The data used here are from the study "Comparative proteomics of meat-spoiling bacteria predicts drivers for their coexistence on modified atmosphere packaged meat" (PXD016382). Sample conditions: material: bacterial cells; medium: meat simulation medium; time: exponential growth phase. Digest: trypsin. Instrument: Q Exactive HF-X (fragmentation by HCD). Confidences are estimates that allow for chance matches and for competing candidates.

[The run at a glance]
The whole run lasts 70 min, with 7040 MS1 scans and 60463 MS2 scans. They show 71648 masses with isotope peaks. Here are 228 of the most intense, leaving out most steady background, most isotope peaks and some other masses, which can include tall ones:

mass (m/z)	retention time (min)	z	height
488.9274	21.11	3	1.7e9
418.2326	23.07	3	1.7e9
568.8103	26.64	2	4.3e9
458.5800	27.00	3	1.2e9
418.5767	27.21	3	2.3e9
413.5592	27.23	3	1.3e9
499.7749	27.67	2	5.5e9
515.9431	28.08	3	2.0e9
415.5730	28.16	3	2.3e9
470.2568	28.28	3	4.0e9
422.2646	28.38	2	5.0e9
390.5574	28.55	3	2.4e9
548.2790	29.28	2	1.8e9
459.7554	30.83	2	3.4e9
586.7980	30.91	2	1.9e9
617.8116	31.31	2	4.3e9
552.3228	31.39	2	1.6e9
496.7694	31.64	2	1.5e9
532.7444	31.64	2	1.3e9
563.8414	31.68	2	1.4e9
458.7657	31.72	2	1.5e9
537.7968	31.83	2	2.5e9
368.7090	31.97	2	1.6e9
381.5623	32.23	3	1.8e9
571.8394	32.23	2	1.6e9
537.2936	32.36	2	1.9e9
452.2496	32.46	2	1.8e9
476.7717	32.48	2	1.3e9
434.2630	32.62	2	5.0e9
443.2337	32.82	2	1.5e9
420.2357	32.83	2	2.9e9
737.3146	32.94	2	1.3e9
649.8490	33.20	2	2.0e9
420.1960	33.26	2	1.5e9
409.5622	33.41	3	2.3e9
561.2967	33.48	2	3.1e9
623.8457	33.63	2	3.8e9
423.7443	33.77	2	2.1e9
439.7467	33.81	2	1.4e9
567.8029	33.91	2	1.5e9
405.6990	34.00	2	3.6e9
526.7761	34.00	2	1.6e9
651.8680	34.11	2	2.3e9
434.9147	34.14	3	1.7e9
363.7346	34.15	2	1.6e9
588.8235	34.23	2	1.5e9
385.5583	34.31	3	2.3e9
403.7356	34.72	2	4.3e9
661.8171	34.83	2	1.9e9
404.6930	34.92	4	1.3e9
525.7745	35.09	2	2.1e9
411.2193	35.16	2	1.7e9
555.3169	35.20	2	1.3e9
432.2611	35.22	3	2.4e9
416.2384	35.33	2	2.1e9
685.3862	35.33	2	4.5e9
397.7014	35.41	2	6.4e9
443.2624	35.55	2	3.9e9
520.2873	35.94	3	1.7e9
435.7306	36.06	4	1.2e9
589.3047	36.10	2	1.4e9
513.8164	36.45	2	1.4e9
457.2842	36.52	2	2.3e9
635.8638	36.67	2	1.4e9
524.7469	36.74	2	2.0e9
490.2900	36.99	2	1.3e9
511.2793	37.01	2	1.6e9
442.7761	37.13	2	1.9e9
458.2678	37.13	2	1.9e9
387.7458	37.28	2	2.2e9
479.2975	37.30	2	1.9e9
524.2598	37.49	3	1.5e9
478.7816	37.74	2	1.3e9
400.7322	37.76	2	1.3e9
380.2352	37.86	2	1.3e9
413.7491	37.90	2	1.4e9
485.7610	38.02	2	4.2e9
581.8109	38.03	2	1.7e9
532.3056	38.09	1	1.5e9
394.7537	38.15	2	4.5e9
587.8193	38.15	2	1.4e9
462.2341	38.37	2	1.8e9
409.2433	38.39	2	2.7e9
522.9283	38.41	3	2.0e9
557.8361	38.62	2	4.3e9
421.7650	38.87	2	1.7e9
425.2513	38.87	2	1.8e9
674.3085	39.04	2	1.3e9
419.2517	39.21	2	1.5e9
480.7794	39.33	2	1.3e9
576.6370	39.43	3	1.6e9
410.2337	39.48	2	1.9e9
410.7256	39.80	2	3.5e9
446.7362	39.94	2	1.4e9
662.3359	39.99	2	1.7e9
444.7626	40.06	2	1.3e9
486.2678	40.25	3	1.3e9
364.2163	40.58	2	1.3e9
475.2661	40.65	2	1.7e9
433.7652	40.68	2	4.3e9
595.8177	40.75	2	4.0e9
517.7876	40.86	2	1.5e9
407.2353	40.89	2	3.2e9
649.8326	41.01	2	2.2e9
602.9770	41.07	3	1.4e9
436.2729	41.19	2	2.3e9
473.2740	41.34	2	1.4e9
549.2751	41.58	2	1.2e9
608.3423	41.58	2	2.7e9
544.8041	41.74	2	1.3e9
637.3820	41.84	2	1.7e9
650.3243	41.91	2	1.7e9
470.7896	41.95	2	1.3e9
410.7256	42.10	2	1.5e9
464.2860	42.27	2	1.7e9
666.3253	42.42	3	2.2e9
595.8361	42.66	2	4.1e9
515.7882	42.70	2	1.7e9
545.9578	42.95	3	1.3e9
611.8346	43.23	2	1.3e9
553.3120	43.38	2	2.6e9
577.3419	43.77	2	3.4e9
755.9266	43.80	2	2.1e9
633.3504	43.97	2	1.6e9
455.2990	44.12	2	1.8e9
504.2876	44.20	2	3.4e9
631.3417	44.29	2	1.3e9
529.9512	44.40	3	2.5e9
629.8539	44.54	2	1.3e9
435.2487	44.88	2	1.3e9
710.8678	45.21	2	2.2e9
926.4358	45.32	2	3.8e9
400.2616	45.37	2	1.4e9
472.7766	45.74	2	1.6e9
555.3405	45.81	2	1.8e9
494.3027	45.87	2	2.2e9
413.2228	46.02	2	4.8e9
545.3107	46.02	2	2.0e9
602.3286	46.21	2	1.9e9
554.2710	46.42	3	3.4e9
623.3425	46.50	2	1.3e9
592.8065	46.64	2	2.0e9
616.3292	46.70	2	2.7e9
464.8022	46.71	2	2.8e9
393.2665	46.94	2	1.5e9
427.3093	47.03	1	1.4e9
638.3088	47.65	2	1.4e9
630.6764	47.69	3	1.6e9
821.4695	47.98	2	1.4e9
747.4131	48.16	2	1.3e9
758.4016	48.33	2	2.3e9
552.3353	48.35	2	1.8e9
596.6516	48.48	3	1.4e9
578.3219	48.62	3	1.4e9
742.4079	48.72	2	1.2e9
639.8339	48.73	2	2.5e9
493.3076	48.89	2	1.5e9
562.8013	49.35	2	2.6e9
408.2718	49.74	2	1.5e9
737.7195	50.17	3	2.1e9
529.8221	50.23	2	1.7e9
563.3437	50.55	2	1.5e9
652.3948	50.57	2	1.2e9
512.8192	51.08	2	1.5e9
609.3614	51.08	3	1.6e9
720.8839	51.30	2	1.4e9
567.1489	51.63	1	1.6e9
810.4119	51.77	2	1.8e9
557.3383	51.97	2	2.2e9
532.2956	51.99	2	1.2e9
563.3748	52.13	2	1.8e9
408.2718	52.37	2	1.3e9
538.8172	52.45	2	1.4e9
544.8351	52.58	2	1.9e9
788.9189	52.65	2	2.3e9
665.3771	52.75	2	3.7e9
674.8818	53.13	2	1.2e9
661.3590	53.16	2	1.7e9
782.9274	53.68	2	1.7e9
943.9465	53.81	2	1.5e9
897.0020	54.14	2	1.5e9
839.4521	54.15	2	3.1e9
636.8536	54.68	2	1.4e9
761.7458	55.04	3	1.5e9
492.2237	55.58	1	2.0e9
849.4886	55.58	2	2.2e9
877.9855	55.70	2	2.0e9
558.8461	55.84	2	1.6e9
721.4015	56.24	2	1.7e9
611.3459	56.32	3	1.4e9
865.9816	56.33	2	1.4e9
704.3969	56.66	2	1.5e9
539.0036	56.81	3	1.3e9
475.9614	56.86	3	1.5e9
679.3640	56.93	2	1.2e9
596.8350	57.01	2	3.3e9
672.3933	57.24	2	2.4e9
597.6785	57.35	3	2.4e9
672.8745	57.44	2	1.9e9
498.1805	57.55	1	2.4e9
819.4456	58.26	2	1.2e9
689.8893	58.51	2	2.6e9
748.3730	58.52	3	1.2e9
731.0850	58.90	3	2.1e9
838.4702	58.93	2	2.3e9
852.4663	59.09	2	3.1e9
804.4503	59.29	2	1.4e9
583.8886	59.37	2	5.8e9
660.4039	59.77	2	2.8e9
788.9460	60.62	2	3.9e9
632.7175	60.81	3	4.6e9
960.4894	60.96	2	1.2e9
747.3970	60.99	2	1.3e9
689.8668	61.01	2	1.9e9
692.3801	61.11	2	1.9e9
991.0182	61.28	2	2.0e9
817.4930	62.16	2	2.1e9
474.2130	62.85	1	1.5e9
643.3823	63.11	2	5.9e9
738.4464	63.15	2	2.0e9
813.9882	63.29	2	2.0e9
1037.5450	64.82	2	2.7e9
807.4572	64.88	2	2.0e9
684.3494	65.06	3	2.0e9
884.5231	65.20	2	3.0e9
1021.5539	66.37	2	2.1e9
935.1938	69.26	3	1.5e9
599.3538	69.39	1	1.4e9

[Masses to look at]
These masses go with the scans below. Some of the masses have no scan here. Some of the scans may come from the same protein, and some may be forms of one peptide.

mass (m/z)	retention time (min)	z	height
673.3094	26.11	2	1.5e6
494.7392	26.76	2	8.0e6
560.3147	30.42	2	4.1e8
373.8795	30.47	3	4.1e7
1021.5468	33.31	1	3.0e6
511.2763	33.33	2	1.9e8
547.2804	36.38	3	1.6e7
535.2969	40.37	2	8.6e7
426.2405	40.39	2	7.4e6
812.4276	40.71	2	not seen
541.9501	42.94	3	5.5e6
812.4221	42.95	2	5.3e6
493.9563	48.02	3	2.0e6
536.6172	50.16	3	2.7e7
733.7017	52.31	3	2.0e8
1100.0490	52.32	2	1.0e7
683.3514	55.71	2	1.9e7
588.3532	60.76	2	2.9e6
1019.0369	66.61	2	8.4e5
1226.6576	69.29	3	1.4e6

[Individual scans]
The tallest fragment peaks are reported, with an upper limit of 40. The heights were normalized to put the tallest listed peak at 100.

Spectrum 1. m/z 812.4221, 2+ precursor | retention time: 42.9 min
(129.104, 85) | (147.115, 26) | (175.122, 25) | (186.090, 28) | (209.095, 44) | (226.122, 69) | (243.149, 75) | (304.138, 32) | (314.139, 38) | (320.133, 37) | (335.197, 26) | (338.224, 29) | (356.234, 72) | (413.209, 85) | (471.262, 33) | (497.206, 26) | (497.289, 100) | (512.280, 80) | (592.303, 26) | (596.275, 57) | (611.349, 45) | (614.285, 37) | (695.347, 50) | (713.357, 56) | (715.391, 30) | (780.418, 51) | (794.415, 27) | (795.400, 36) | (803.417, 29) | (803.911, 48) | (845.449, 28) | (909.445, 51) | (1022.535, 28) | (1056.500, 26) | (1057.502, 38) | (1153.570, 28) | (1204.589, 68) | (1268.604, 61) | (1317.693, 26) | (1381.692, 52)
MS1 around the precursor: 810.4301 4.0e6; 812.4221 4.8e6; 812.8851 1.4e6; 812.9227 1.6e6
Leading candidate: NKLDMLAM[Oxidation]VQETSK
Chance of being right: 99%
Explained peaks: [(129.104, "y1-H2O+"), (147.115, "y1+"), (226.122, "b2-NH3+"), (243.149, "b2+"), (335.197, "y3+"), (338.224, "b3-H2O+"), (356.234, "b3+"), (471.262, "b4+"), (592.303, "y5+"), (715.391, "b6+"), (780.418, "prec-CH4SO++"), (803.417, "prec-H2O++"), (803.911, "prec-NH3++"), (845.449, "y8-CH4SO+"), (909.445, "y8+"), (1022.535, "y9+"), (1153.570, "y10+"), (1268.604, "y11+"), (1317.693, "y12-CH4SO+"), (1381.692, "y12+")]

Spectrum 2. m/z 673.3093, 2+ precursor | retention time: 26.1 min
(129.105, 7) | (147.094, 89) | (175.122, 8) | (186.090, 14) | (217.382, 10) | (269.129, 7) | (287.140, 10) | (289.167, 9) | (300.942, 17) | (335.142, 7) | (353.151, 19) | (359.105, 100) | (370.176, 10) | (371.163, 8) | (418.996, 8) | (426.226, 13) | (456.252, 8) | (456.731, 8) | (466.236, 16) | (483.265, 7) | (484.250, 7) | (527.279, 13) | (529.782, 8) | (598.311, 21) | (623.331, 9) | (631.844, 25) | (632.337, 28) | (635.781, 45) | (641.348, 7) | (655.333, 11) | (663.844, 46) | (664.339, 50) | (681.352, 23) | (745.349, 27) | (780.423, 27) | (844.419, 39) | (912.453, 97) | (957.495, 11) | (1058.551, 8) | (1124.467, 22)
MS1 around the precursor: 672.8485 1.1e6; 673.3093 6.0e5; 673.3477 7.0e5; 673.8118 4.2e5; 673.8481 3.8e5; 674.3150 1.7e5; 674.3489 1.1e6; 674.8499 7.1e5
Leading candidate: none found

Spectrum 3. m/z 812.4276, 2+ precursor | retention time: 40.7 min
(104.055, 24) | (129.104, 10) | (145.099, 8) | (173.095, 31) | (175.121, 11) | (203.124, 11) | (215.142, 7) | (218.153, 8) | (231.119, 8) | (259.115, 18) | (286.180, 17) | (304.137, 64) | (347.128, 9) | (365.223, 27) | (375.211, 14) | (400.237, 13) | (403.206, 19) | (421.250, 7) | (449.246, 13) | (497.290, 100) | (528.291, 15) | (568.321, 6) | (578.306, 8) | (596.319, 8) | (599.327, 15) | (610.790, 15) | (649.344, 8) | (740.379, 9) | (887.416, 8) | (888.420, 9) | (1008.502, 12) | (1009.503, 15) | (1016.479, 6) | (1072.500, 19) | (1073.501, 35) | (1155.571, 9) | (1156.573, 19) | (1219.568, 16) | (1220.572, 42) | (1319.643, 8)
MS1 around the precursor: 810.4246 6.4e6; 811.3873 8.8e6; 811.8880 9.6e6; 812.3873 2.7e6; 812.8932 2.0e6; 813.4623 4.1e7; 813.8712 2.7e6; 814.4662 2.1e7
Leading candidate: NKLDM[Oxidation]LAMVQETSK
Chance of being right: 40%
Next best: NKLDMLAM[Oxidation]VQETSK, probability 20%
Explained peaks (best match): [(104.055, "Imm-M")]

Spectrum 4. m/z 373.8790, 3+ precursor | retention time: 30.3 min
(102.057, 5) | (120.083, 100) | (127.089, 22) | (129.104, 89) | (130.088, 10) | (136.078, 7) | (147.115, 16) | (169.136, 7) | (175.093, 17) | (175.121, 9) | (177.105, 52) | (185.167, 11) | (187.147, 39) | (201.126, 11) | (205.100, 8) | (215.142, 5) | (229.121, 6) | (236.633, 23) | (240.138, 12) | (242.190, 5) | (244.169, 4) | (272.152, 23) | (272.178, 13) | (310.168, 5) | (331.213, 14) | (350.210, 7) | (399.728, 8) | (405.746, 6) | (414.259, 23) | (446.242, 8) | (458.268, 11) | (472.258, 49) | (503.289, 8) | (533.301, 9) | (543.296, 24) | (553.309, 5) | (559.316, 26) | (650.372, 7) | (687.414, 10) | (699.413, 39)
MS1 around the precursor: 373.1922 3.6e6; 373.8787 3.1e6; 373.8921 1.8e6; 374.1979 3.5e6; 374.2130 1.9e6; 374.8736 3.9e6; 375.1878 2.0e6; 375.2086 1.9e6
Leading candidate: GFVEKPSVEK
Chance of being right: 90%
Explained peaks: [(102.057, "Imm-E"), (120.083, "Imm-F"), (129.104, "y1-H2O+"), (130.088, "y1-NH3+"), (147.115, "y1+"), (177.105, "a2+"), (205.100, "b2+"), (272.152, "b5-H2O++"), (399.728, "y7-H2O++"), (458.268, "y8++"), (543.296, "b5-H2O+"), (559.316, "y5+"), (687.414, "y6+")]

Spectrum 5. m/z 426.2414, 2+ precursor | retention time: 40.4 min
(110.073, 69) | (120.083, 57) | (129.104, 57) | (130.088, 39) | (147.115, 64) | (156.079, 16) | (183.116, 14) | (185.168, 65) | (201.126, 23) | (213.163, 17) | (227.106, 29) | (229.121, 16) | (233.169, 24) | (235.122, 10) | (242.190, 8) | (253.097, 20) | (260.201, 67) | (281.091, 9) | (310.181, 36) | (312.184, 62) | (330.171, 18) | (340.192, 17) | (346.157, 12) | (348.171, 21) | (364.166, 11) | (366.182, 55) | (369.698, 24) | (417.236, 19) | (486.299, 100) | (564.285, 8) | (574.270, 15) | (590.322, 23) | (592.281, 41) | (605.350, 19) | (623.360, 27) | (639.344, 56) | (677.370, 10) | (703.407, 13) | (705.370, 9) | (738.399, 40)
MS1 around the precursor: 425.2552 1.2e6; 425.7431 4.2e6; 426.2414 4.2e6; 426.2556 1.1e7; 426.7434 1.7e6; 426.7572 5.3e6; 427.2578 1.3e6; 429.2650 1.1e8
Leading candidate: LDHPEIK
Chance of being right: 98%
Explained peaks: [(110.073, "Imm-H"), (129.104, "y1-H2O+"), (130.088, "y1-NH3+"), (147.115, "y1+"), (201.126, "a2+"), (227.106, "int. PE"), (229.121, "b2+"), (235.122, "int. HP"), (242.190, "y2-H2O+"), (253.097, "int. DH"), (260.201, "y2+"), (312.184, "y5++"), (340.192, "int. PEI"), (346.157, "int. HPE-H2O"), (348.171, "b3-H2O+"), (364.166, "int. HPE"), (366.182, "b3+"), (369.698, "y6++"), (417.236, "prec-H2O++"), (486.299, "y4+"), (564.285, "a5+"), (574.270, "b5-H2O+"), (592.281, "b5+"), (605.350, "y5-H2O+"), (623.360, "y5+"), (677.370, "a6+"), (705.370, "b6+")]

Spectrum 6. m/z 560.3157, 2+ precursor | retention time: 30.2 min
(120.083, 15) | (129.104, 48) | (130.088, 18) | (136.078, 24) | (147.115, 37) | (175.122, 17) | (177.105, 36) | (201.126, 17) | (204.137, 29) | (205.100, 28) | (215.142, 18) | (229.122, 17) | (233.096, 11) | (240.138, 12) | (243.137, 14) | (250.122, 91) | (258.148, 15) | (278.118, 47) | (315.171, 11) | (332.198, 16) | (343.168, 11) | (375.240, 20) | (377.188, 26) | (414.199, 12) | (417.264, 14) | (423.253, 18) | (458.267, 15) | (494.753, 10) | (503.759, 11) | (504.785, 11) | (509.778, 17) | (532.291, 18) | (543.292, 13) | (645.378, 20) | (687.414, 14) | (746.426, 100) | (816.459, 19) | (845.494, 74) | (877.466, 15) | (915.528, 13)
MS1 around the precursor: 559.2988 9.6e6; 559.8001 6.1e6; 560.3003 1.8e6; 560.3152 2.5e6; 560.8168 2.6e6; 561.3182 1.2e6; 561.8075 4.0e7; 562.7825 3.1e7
Same neutral mass as scan 4, at another charge and at about the same time. The peaks in common include that scan's b2+, y1+, y6+ and y8++.
Leading candidate: GFVEKPSVEK
Chance of being right: 90%
Explained peaks: [(120.083, "Imm-F"), (129.104, "y1-H2O+"), (130.088, "y1-NH3+"), (147.115, "y1+"), (177.105, "a2+"), (205.100, "b2+"), (258.148, "y2-H2O+"), (458.267, "y8++"), (687.414, "y6+"), (816.459, "y7+"), (915.528, "y8+")]

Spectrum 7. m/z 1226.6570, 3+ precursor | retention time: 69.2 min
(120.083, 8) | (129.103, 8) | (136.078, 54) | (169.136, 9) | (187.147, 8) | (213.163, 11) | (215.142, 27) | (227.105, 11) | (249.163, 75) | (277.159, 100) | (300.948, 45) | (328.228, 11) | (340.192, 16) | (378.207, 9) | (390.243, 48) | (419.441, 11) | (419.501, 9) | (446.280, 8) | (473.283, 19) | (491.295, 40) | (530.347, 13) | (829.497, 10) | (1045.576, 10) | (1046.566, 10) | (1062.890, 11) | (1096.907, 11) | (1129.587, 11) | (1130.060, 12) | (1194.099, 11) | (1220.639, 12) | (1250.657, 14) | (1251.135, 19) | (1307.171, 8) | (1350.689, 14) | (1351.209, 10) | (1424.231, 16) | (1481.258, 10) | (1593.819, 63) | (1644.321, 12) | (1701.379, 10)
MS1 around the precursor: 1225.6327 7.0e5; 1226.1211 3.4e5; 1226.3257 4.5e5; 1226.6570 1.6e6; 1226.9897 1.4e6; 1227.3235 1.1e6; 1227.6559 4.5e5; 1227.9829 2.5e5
Leading candidate: YLLTPEIFSLLETQEAGAGDEIQLTDAIDRLNK selected as M+1
Chance of being right: 90%
Explained peaks: [(120.083, "Imm-F"), (129.103, "y1-H2O+"), (136.078, "Imm-Y"), (187.147, "int. LT-CO"), (215.142, "int. LT"), (227.105, "int. PE"), (249.163, "a2+"), (277.159, "b2+"), (328.228, "int. LLT"), (340.192, "int. PEI"), (390.243, "b3+"), (473.283, "b4-H2O+"), (491.295, "b4+"), (530.347, "y4+"), (829.497, "y7+"), (1045.576, "y9+"), (1046.566, "b9-H2O+"), (1129.587, "y21++"), (1194.099, "y22++"), (1220.639, "prec-NH3+++"), (1250.657, "y23++"), (1307.171, "y24++"), (1350.689, "y25++"), (1424.231, "y26++"), (1593.819, "y29++"), (1644.321, "y30++")]

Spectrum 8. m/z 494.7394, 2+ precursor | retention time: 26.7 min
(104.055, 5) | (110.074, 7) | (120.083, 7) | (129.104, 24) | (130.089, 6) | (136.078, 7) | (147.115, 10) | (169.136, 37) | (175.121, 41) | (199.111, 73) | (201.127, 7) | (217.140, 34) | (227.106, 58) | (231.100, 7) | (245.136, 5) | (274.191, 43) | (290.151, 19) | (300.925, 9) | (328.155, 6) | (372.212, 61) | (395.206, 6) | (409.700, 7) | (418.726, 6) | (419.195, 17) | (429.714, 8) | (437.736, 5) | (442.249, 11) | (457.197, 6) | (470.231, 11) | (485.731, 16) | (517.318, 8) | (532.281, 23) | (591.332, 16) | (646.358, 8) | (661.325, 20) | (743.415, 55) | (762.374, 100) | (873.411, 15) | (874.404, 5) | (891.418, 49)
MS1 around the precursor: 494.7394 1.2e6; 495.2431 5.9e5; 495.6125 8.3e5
Leading candidate: PETEIEDR
Chance of being right: 99%
Explained peaks: [(175.121, "y1+"), (199.111, "a2+"), (227.106, "b2+"), (231.100, "int. ET"), (290.151, "y2+"), (328.155, "b3+"), (419.195, "y3+"), (457.197, "b4+"), (485.731, "prec-H2O++"), (532.281, "y4+"), (661.325, "y5+"), (762.374, "y6+"), (873.411, "y7-H2O+"), (891.418, "y7+")]

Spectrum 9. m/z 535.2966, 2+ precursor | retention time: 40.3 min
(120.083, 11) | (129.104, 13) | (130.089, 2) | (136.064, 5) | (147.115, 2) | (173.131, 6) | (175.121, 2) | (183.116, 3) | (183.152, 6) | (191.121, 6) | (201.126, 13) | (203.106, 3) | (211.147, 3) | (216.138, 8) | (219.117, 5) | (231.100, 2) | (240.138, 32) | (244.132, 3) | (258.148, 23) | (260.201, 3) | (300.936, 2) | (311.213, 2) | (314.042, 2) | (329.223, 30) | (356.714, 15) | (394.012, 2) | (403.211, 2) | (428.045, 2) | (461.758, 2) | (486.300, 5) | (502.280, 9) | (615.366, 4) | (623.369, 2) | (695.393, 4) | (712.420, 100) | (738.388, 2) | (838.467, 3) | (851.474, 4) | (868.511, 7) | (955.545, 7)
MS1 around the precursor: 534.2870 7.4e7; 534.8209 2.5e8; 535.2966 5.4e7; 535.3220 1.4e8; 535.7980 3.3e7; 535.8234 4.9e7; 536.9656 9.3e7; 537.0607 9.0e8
Compared with scan 5, the neutral mass is about 218.11 Da heavier. The two peak together, so the shorter may have broken off the longer in the ion source. Recurring here: scan 5's y1+, y2+ and y4+.
Leading candidate: FALDHPEIK
Chance of being right: 90%
Explained peaks: [(120.083, "Imm-F"), (129.104, "y1-H2O+"), (130.089, "y1-NH3+"), (147.115, "y1+"), (191.121, "a2+"), (219.117, "b2+"), (260.201, "y2+"), (461.758, "y8++"), (486.300, "y4+"), (738.388, "y6+"), (851.474, "y7+")]
Apparently also in the isolation window: ISGVPIVNNR, 2+, precursor 534.82. Ions: y1+ 175.121, b2+ 201.126, b3+ 258.148, y3+ 403.211, y4+ 502.280, y5+ 615.366, y6+ 712.420, y8+ 868.511, y9+ 955.545

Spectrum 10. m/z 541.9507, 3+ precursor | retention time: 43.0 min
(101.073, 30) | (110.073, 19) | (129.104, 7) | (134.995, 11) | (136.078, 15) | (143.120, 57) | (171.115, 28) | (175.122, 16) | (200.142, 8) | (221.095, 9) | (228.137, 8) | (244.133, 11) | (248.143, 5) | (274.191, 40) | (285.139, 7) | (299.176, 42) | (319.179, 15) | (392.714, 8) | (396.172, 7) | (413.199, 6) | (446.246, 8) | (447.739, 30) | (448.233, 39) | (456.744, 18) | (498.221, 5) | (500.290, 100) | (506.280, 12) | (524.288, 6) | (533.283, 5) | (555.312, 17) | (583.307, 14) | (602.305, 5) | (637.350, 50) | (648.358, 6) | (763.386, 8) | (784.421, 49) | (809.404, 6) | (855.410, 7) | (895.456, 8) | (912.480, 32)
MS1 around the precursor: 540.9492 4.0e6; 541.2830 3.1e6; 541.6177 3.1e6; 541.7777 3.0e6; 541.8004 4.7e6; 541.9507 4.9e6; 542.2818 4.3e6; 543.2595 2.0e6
Leading candidate: NKLDMLAM[Oxidation]VQETSK
Chance of being right: 50%
Next best: NKLDM[Oxidation]LAMVQETSK, probability 5%
Explained peaks (best match): [(602.305, "b5+")]

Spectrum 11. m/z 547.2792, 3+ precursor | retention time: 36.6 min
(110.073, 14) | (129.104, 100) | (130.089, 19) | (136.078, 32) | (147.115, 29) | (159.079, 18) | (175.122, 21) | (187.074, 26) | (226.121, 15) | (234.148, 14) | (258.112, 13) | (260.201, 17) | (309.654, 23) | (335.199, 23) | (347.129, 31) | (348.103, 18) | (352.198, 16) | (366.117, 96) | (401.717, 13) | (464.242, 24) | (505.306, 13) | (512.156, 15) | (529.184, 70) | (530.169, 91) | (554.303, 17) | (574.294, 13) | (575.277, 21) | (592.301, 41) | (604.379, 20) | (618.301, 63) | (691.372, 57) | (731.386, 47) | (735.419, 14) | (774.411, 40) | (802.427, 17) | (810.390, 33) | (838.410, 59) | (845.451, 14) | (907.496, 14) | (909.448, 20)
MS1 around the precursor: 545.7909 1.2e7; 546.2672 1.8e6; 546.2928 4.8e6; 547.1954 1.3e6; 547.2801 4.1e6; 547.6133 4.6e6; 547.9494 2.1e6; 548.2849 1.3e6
Against scan 1, the neutral mass is about 15.99 Da heavier. Shared peaks include that scan's y1+, y3+, y5+ and y8+. Shifted by that mass: that scan's b6+ to 731.386.
Leading candidate: NKLDM[Oxidation]LAM[Oxidation]VQETSK
Chance of being right: 99%
Explained peaks: [(129.104, "y1-H2O+"), (130.089, "y1-NH3+"), (147.115, "y1+"), (226.121, "b2-NH3+"), (234.148, "y2+"), (258.112, "int. QE"), (309.654, "b5++"), (335.199, "y3+"), (401.717, "b7++"), (464.242, "y4+"), (554.303, "b5-CH4SO+"), (574.294, "y5-H2O+"), (575.277, "y5-NH3+"), (592.301, "y5+"), (618.301, "b5+"), (691.372, "y6+"), (731.386, "b6+"), (774.411, "y7-CH4SO+"), (802.427, "b7+"), (838.410, "y7+"), (845.451, "y8-CH4SO+"), (909.448, "y8+")]

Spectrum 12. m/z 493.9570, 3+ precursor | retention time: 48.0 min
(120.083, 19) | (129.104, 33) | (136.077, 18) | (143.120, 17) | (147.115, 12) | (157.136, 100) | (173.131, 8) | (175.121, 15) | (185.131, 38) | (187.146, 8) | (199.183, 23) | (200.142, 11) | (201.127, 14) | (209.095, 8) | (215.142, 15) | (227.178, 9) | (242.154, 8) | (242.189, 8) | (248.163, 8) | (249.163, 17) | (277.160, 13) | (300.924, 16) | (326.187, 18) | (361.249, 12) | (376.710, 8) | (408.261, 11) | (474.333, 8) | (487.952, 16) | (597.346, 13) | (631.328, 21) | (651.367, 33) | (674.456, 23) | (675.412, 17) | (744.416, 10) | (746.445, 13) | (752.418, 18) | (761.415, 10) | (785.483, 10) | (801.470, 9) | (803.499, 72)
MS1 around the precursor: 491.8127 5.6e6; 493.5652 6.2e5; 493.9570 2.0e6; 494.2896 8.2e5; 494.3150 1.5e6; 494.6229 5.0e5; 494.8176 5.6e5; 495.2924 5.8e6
Leading candidate: QPIIYITPHLER
Chance of being right: 90%
Explained peaks: [(136.077, "Imm-Y"), (175.121, "y1+"), (209.095, "b2-NH3+"), (326.187, "y5++"), (376.710, "y6++"), (487.952, "prec-H2O+++"), (597.346, "b5-H2O+"), (651.367, "y5+"), (752.418, "y6+")]

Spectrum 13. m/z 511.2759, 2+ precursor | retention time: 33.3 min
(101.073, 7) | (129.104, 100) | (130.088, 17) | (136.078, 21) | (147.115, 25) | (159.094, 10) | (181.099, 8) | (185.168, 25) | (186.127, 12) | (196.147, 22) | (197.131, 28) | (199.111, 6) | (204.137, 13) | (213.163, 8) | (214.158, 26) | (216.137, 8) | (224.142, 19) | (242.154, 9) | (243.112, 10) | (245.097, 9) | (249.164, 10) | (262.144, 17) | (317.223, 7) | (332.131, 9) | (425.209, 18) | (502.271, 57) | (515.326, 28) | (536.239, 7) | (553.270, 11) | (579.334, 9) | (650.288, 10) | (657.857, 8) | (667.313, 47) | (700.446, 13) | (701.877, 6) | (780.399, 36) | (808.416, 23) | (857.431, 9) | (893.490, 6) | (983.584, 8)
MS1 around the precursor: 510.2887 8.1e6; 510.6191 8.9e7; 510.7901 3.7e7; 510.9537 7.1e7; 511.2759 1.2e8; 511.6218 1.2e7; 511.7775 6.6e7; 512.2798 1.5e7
Leading candidate: QLINQYDK
Chance of being right: 99%
Explained peaks: [(101.073, "a1+"), (129.104, "y1-H2O+"), (130.088, "y1-NH3+"), (136.078, "Imm-Y"), (147.115, "y1+"), (214.158, "a2+"), (224.142, "b2-H2O+"), (242.154, "b2+"), (243.112, "int. NQ"), (262.144, "y2+"), (425.209, "y3+"), (502.271, "prec-H2O++"), (536.239, "y4-NH3+"), (553.270, "y4+"), (579.334, "b5-H2O+"), (650.288, "y5-NH3+"), (667.313, "y5+"), (780.399, "y6+"), (857.431, "b7-H2O+"), (893.490, "y7+")]
Apparently also in the isolation window: KSPM[Oxidation]SPWGKPTLGK, 3+, precursor 510.62. Ions: y2+ 204.137, b2+ 216.137, y3+ 317.223, y5+ 515.326, y7+ 700.446, y9+ 983.584

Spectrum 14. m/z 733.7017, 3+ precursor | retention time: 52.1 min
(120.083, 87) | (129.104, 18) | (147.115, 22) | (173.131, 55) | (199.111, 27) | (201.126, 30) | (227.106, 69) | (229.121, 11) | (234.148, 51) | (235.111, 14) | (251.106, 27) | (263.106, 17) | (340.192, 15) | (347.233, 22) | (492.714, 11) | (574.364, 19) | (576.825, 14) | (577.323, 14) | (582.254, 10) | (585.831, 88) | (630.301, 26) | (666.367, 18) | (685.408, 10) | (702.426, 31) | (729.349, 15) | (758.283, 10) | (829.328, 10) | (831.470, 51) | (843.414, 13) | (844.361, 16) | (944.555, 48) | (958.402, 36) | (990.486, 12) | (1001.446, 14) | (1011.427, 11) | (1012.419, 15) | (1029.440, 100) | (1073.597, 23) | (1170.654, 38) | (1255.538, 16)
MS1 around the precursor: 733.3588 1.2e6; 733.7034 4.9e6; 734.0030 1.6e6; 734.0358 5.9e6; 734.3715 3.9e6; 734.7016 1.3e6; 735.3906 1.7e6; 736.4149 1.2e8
Leading candidate: SIEDHFDNAPELEQNLLSK
Chance of being right: 99%
Explained peaks: [(120.083, "Imm-F"), (129.104, "y1-H2O+"), (147.115, "y1+"), (173.131, "a2+"), (199.111, "int. PE-CO"), (201.126, "b2+"), (227.106, "int. PE"), (234.148, "y2+"), (235.111, "int. FD-CO"), (263.106, "int. FD"), (340.192, "int. PEL"), (347.233, "y3+"), (574.364, "y5+"), (576.825, "y10-H2O++"), (577.323, "y10-NH3++"), (585.831, "y10++"), (702.426, "y6+"), (831.470, "y7+"), (844.361, "b7+"), (944.555, "y8+"), (958.402, "b8+"), (1001.446, "a9+"), (1011.427, "b9-H2O+"), (1012.419, "b9-NH3+"), (1029.440, "b9+"), (1073.597, "y9+"), (1170.654, "y10+"), (1255.538, "b11+")]

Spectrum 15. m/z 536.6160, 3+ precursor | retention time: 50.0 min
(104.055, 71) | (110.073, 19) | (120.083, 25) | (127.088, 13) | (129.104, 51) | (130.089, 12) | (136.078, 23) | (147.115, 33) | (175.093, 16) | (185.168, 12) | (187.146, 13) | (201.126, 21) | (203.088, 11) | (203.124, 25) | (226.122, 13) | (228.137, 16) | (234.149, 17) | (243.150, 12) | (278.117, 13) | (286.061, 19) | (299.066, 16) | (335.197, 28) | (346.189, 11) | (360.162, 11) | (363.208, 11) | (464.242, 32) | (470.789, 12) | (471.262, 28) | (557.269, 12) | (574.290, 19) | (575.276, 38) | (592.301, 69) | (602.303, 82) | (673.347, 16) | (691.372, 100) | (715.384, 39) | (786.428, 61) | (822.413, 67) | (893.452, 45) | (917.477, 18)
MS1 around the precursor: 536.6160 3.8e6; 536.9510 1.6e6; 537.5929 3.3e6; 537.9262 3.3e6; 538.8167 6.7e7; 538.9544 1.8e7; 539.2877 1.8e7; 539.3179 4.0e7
Compared with scan 1, this peptide measures about 16.00 Da lighter. The peaks in common include scan 1's b2+, b4+, b6+, y1+, y3+ and y5+. Shifted by that mass: that scan's y8+ to 893.452.
Leading candidate: NKLDMLAMVQETSK
Chance of being right: 99%
Explained peaks: [(104.055, "Imm-M"), (129.104, "y1-H2O+"), (130.089, "y1-NH3+"), (147.115, "y1+"), (175.093, "int. AM-CO"), (203.088, "int. AM"), (226.122, "b2-NH3+"), (228.137, "int. VQ"), (234.149, "y2+"), (243.150, "b2+"), (335.197, "y3+"), (346.189, "y6++"), (360.162, "int. LDM"), (464.242, "y4+"), (471.262, "b4+"), (574.290, "y5-H2O+"), (575.276, "y5-NH3+"), (592.301, "y5+"), (602.303, "b5+"), (691.372, "y6+"), (715.384, "b6+"), (786.428, "b7+"), (822.413, "y7+"), (893.452, "y8+"), (917.477, "b8+")]

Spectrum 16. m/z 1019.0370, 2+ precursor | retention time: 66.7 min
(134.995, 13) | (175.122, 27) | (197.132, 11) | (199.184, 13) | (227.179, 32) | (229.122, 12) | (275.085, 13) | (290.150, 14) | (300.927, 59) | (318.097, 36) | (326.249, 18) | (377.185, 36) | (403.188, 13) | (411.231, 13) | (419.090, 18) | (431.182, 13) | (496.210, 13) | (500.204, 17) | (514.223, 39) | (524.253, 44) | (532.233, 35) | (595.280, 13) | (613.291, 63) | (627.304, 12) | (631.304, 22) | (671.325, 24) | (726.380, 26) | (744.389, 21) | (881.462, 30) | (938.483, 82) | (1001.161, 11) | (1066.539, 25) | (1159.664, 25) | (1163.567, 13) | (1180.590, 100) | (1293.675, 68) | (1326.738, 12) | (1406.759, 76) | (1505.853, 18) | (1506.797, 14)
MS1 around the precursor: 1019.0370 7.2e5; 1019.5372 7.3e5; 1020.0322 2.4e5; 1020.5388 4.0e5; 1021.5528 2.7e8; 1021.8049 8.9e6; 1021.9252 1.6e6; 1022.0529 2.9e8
Leading candidate: SDDLTVLLNQGPLFFSDR
Chance of being right: 99%
Explained peaks: [(175.122, "y1+"), (199.184, "int. LL-CO"), (227.179, "int. LL"), (229.122, "int. DL"), (290.150, "y2+"), (318.097, "b3+"), (326.249, "int. VLL"), (377.185, "y3+"), (403.188, "a4+"), (431.182, "b4+"), (514.223, "b5-H2O+"), (524.253, "y4+"), (532.233, "b5+"), (613.291, "b6-H2O+"), (631.304, "b6+"), (671.325, "y5+"), (726.380, "b7-H2O+"), (744.389, "b7+"), (881.462, "y7+"), (938.483, "y8+"), (1066.539, "y9+"), (1163.567, "y10-NH3+"), (1180.590, "y10+"), (1293.675, "y11+"), (1406.759, "y12+")]

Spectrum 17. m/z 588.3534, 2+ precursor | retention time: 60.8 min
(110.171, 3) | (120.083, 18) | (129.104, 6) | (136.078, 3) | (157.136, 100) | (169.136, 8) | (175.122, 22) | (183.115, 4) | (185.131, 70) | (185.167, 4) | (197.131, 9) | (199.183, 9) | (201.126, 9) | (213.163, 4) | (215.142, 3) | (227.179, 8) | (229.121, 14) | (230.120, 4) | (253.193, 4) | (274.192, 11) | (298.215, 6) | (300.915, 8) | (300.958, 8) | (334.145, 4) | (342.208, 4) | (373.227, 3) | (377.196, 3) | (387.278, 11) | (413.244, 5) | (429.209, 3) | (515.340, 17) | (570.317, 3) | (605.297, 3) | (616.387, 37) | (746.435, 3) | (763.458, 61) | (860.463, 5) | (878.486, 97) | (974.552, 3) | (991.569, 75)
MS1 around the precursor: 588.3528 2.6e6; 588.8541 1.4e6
Leading candidate: ALLDFTQLVR
Chance of being right: 99%
Explained peaks: [(120.083, "Imm-F"), (157.136, "a2+"), (175.122, "y1+"), (185.131, "b2+"), (185.167, "int. LV-CO"), (199.183, "int. LL-CO"), (201.126, "int. LD-CO"), (213.163, "int. LV"), (227.179, "int. LL"), (229.121, "int. LD"), (274.192, "y2+"), (298.215, "b3+"), (342.208, "int. LLD"), (373.227, "y6-H2O++"), (387.278, "y3+"), (413.244, "b4+"), (515.340, "y4+"), (616.387, "y5+"), (746.435, "y6-NH3+"), (763.458, "y6+"), (878.486, "y7+"), (974.552, "y8-NH3+"), (991.569, "y8+")]

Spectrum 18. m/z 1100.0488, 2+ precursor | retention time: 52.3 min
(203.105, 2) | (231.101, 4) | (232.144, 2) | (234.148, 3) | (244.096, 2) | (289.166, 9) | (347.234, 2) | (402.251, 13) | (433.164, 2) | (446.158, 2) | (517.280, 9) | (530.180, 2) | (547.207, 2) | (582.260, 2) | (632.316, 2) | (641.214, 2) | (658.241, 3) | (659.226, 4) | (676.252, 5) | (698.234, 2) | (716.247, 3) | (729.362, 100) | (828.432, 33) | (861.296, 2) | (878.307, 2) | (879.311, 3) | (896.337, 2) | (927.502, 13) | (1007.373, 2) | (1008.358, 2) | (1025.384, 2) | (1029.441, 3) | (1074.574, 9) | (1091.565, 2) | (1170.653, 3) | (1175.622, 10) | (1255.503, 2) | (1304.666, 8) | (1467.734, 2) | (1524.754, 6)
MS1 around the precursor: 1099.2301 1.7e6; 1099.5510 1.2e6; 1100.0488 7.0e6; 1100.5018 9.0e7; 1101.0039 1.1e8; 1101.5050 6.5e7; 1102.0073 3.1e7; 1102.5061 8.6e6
The same neutral mass as scan 14, in a different charge state and at about the same time. Shared peaks include that scan's b9+, y2+, y3+ and y10+.
Leading candidate: SIEDHFDNAPELEQNLLSK
Chance of being right: 90%
Explained peaks: [(234.148, "y2+"), (347.234, "y3+"), (582.260, "b5+"), (1029.441, "b9+"), (1170.653, "y10+")]

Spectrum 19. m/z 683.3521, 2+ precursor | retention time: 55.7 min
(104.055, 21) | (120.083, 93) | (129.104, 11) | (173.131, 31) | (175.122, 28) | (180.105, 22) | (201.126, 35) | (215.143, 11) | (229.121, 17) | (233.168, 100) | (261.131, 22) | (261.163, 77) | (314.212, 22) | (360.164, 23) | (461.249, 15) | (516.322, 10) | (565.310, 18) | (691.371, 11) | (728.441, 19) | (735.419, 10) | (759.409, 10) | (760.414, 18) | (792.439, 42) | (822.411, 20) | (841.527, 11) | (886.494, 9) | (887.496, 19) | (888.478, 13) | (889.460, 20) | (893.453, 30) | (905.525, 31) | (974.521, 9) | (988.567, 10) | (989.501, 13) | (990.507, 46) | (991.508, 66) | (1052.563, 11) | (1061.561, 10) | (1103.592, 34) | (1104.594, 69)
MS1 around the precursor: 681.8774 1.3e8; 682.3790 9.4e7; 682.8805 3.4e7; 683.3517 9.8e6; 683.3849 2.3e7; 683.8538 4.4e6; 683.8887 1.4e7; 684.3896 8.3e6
Compared with scan 15, this peptide measures about 242.14 Da lighter. The peaks in common include that scan's y6+, y7+ and y8+. Shifted by that mass: scan 15's b4+ to 229.121 (b2+ here), b5+ to 360.164 (b3+ here).
Leading candidate: LDMLAMVQETSK
Chance of being right: 90%
Explained peaks: [(104.055, "Imm-M"), (129.104, "y1-H2O+"), (201.126, "a2+"), (229.121, "b2+"), (360.164, "b3+"), (691.371, "y6+"), (822.411, "y7+"), (893.453, "y8+")]
Apparently also in the isolation window: SILM[Oxidation]LGGIGTM[Oxidation]LK, 2+, precursor 683.39. Ions: b3+ 314.212, b4+ 461.249, y5+ 565.310, y7+ 735.419, y8+ 792.439, y9+ 905.525, y10+ 1052.563

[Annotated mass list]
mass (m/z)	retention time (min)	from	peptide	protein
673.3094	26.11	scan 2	unlabelled	-
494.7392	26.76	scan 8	PETEIEDR	galU
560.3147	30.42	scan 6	GFVEKPSVEK	galU
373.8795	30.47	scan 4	GFVEKPSVEK	galU
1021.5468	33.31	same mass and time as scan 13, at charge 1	QLINQYDK	galU
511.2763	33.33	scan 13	QLINQYDK	galU
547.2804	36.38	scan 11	NKLDM[Oxidation]LAM[Oxidation]VQETSK	galU
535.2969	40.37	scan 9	FALDHPEIK	galU
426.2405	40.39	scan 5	LDHPEIK	galU
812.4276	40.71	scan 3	NKLDM[Oxidation]LAMVQETSK (only a guess)	galU, if the peptide is right
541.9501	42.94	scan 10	NKLDMLAM[Oxidation]VQETSK (only a guess)	galU, if the peptide is right
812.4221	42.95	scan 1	NKLDMLAM[Oxidation]VQETSK	galU
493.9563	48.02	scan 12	QPIIYITPHLER	AraC family transcriptional regulator (A0A1D2KBL3)
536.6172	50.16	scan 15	NKLDMLAMVQETSK	galU
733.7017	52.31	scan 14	SIEDHFDNAPELEQNLLSK	galU
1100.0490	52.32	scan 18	SIEDHFDNAPELEQNLLSK	galU
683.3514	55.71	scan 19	LDMLAMVQETSK	galU
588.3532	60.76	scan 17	ALLDFTQLVR	AraC family transcriptional regulator (A0A1D2KBL3)
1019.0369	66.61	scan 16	SDDLTVLLNQGPLFFSDR	AraC family transcriptional regulator (A0A1D2KBL3)
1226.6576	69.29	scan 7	YLLTPEIFSLLETQEAGAGDEIQLTDAIDRLNK selected as M+1	galU

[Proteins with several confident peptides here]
- Scans 1, 4, 5, 6, 7, 8, 9, 11, 13, 14, 15, 18 and 19: 9 peptides of UTP--glucose-1-phosphate uridylyltransferase (galU, A0A1D2LPG8). These scans cover residues 62-94, 142-149, 173-180, 186-195, 206-238 and 267-275 of its 291 residues. Scans 3 and 10 may belong here too.
- Scans 12, 16 and 17: 3 peptides of AraC family transcriptional regulator (CNY62_07665, A0A1D2KBL3). These scans cover residues 59-70, 196-213 and 278-287 of its 401 residues.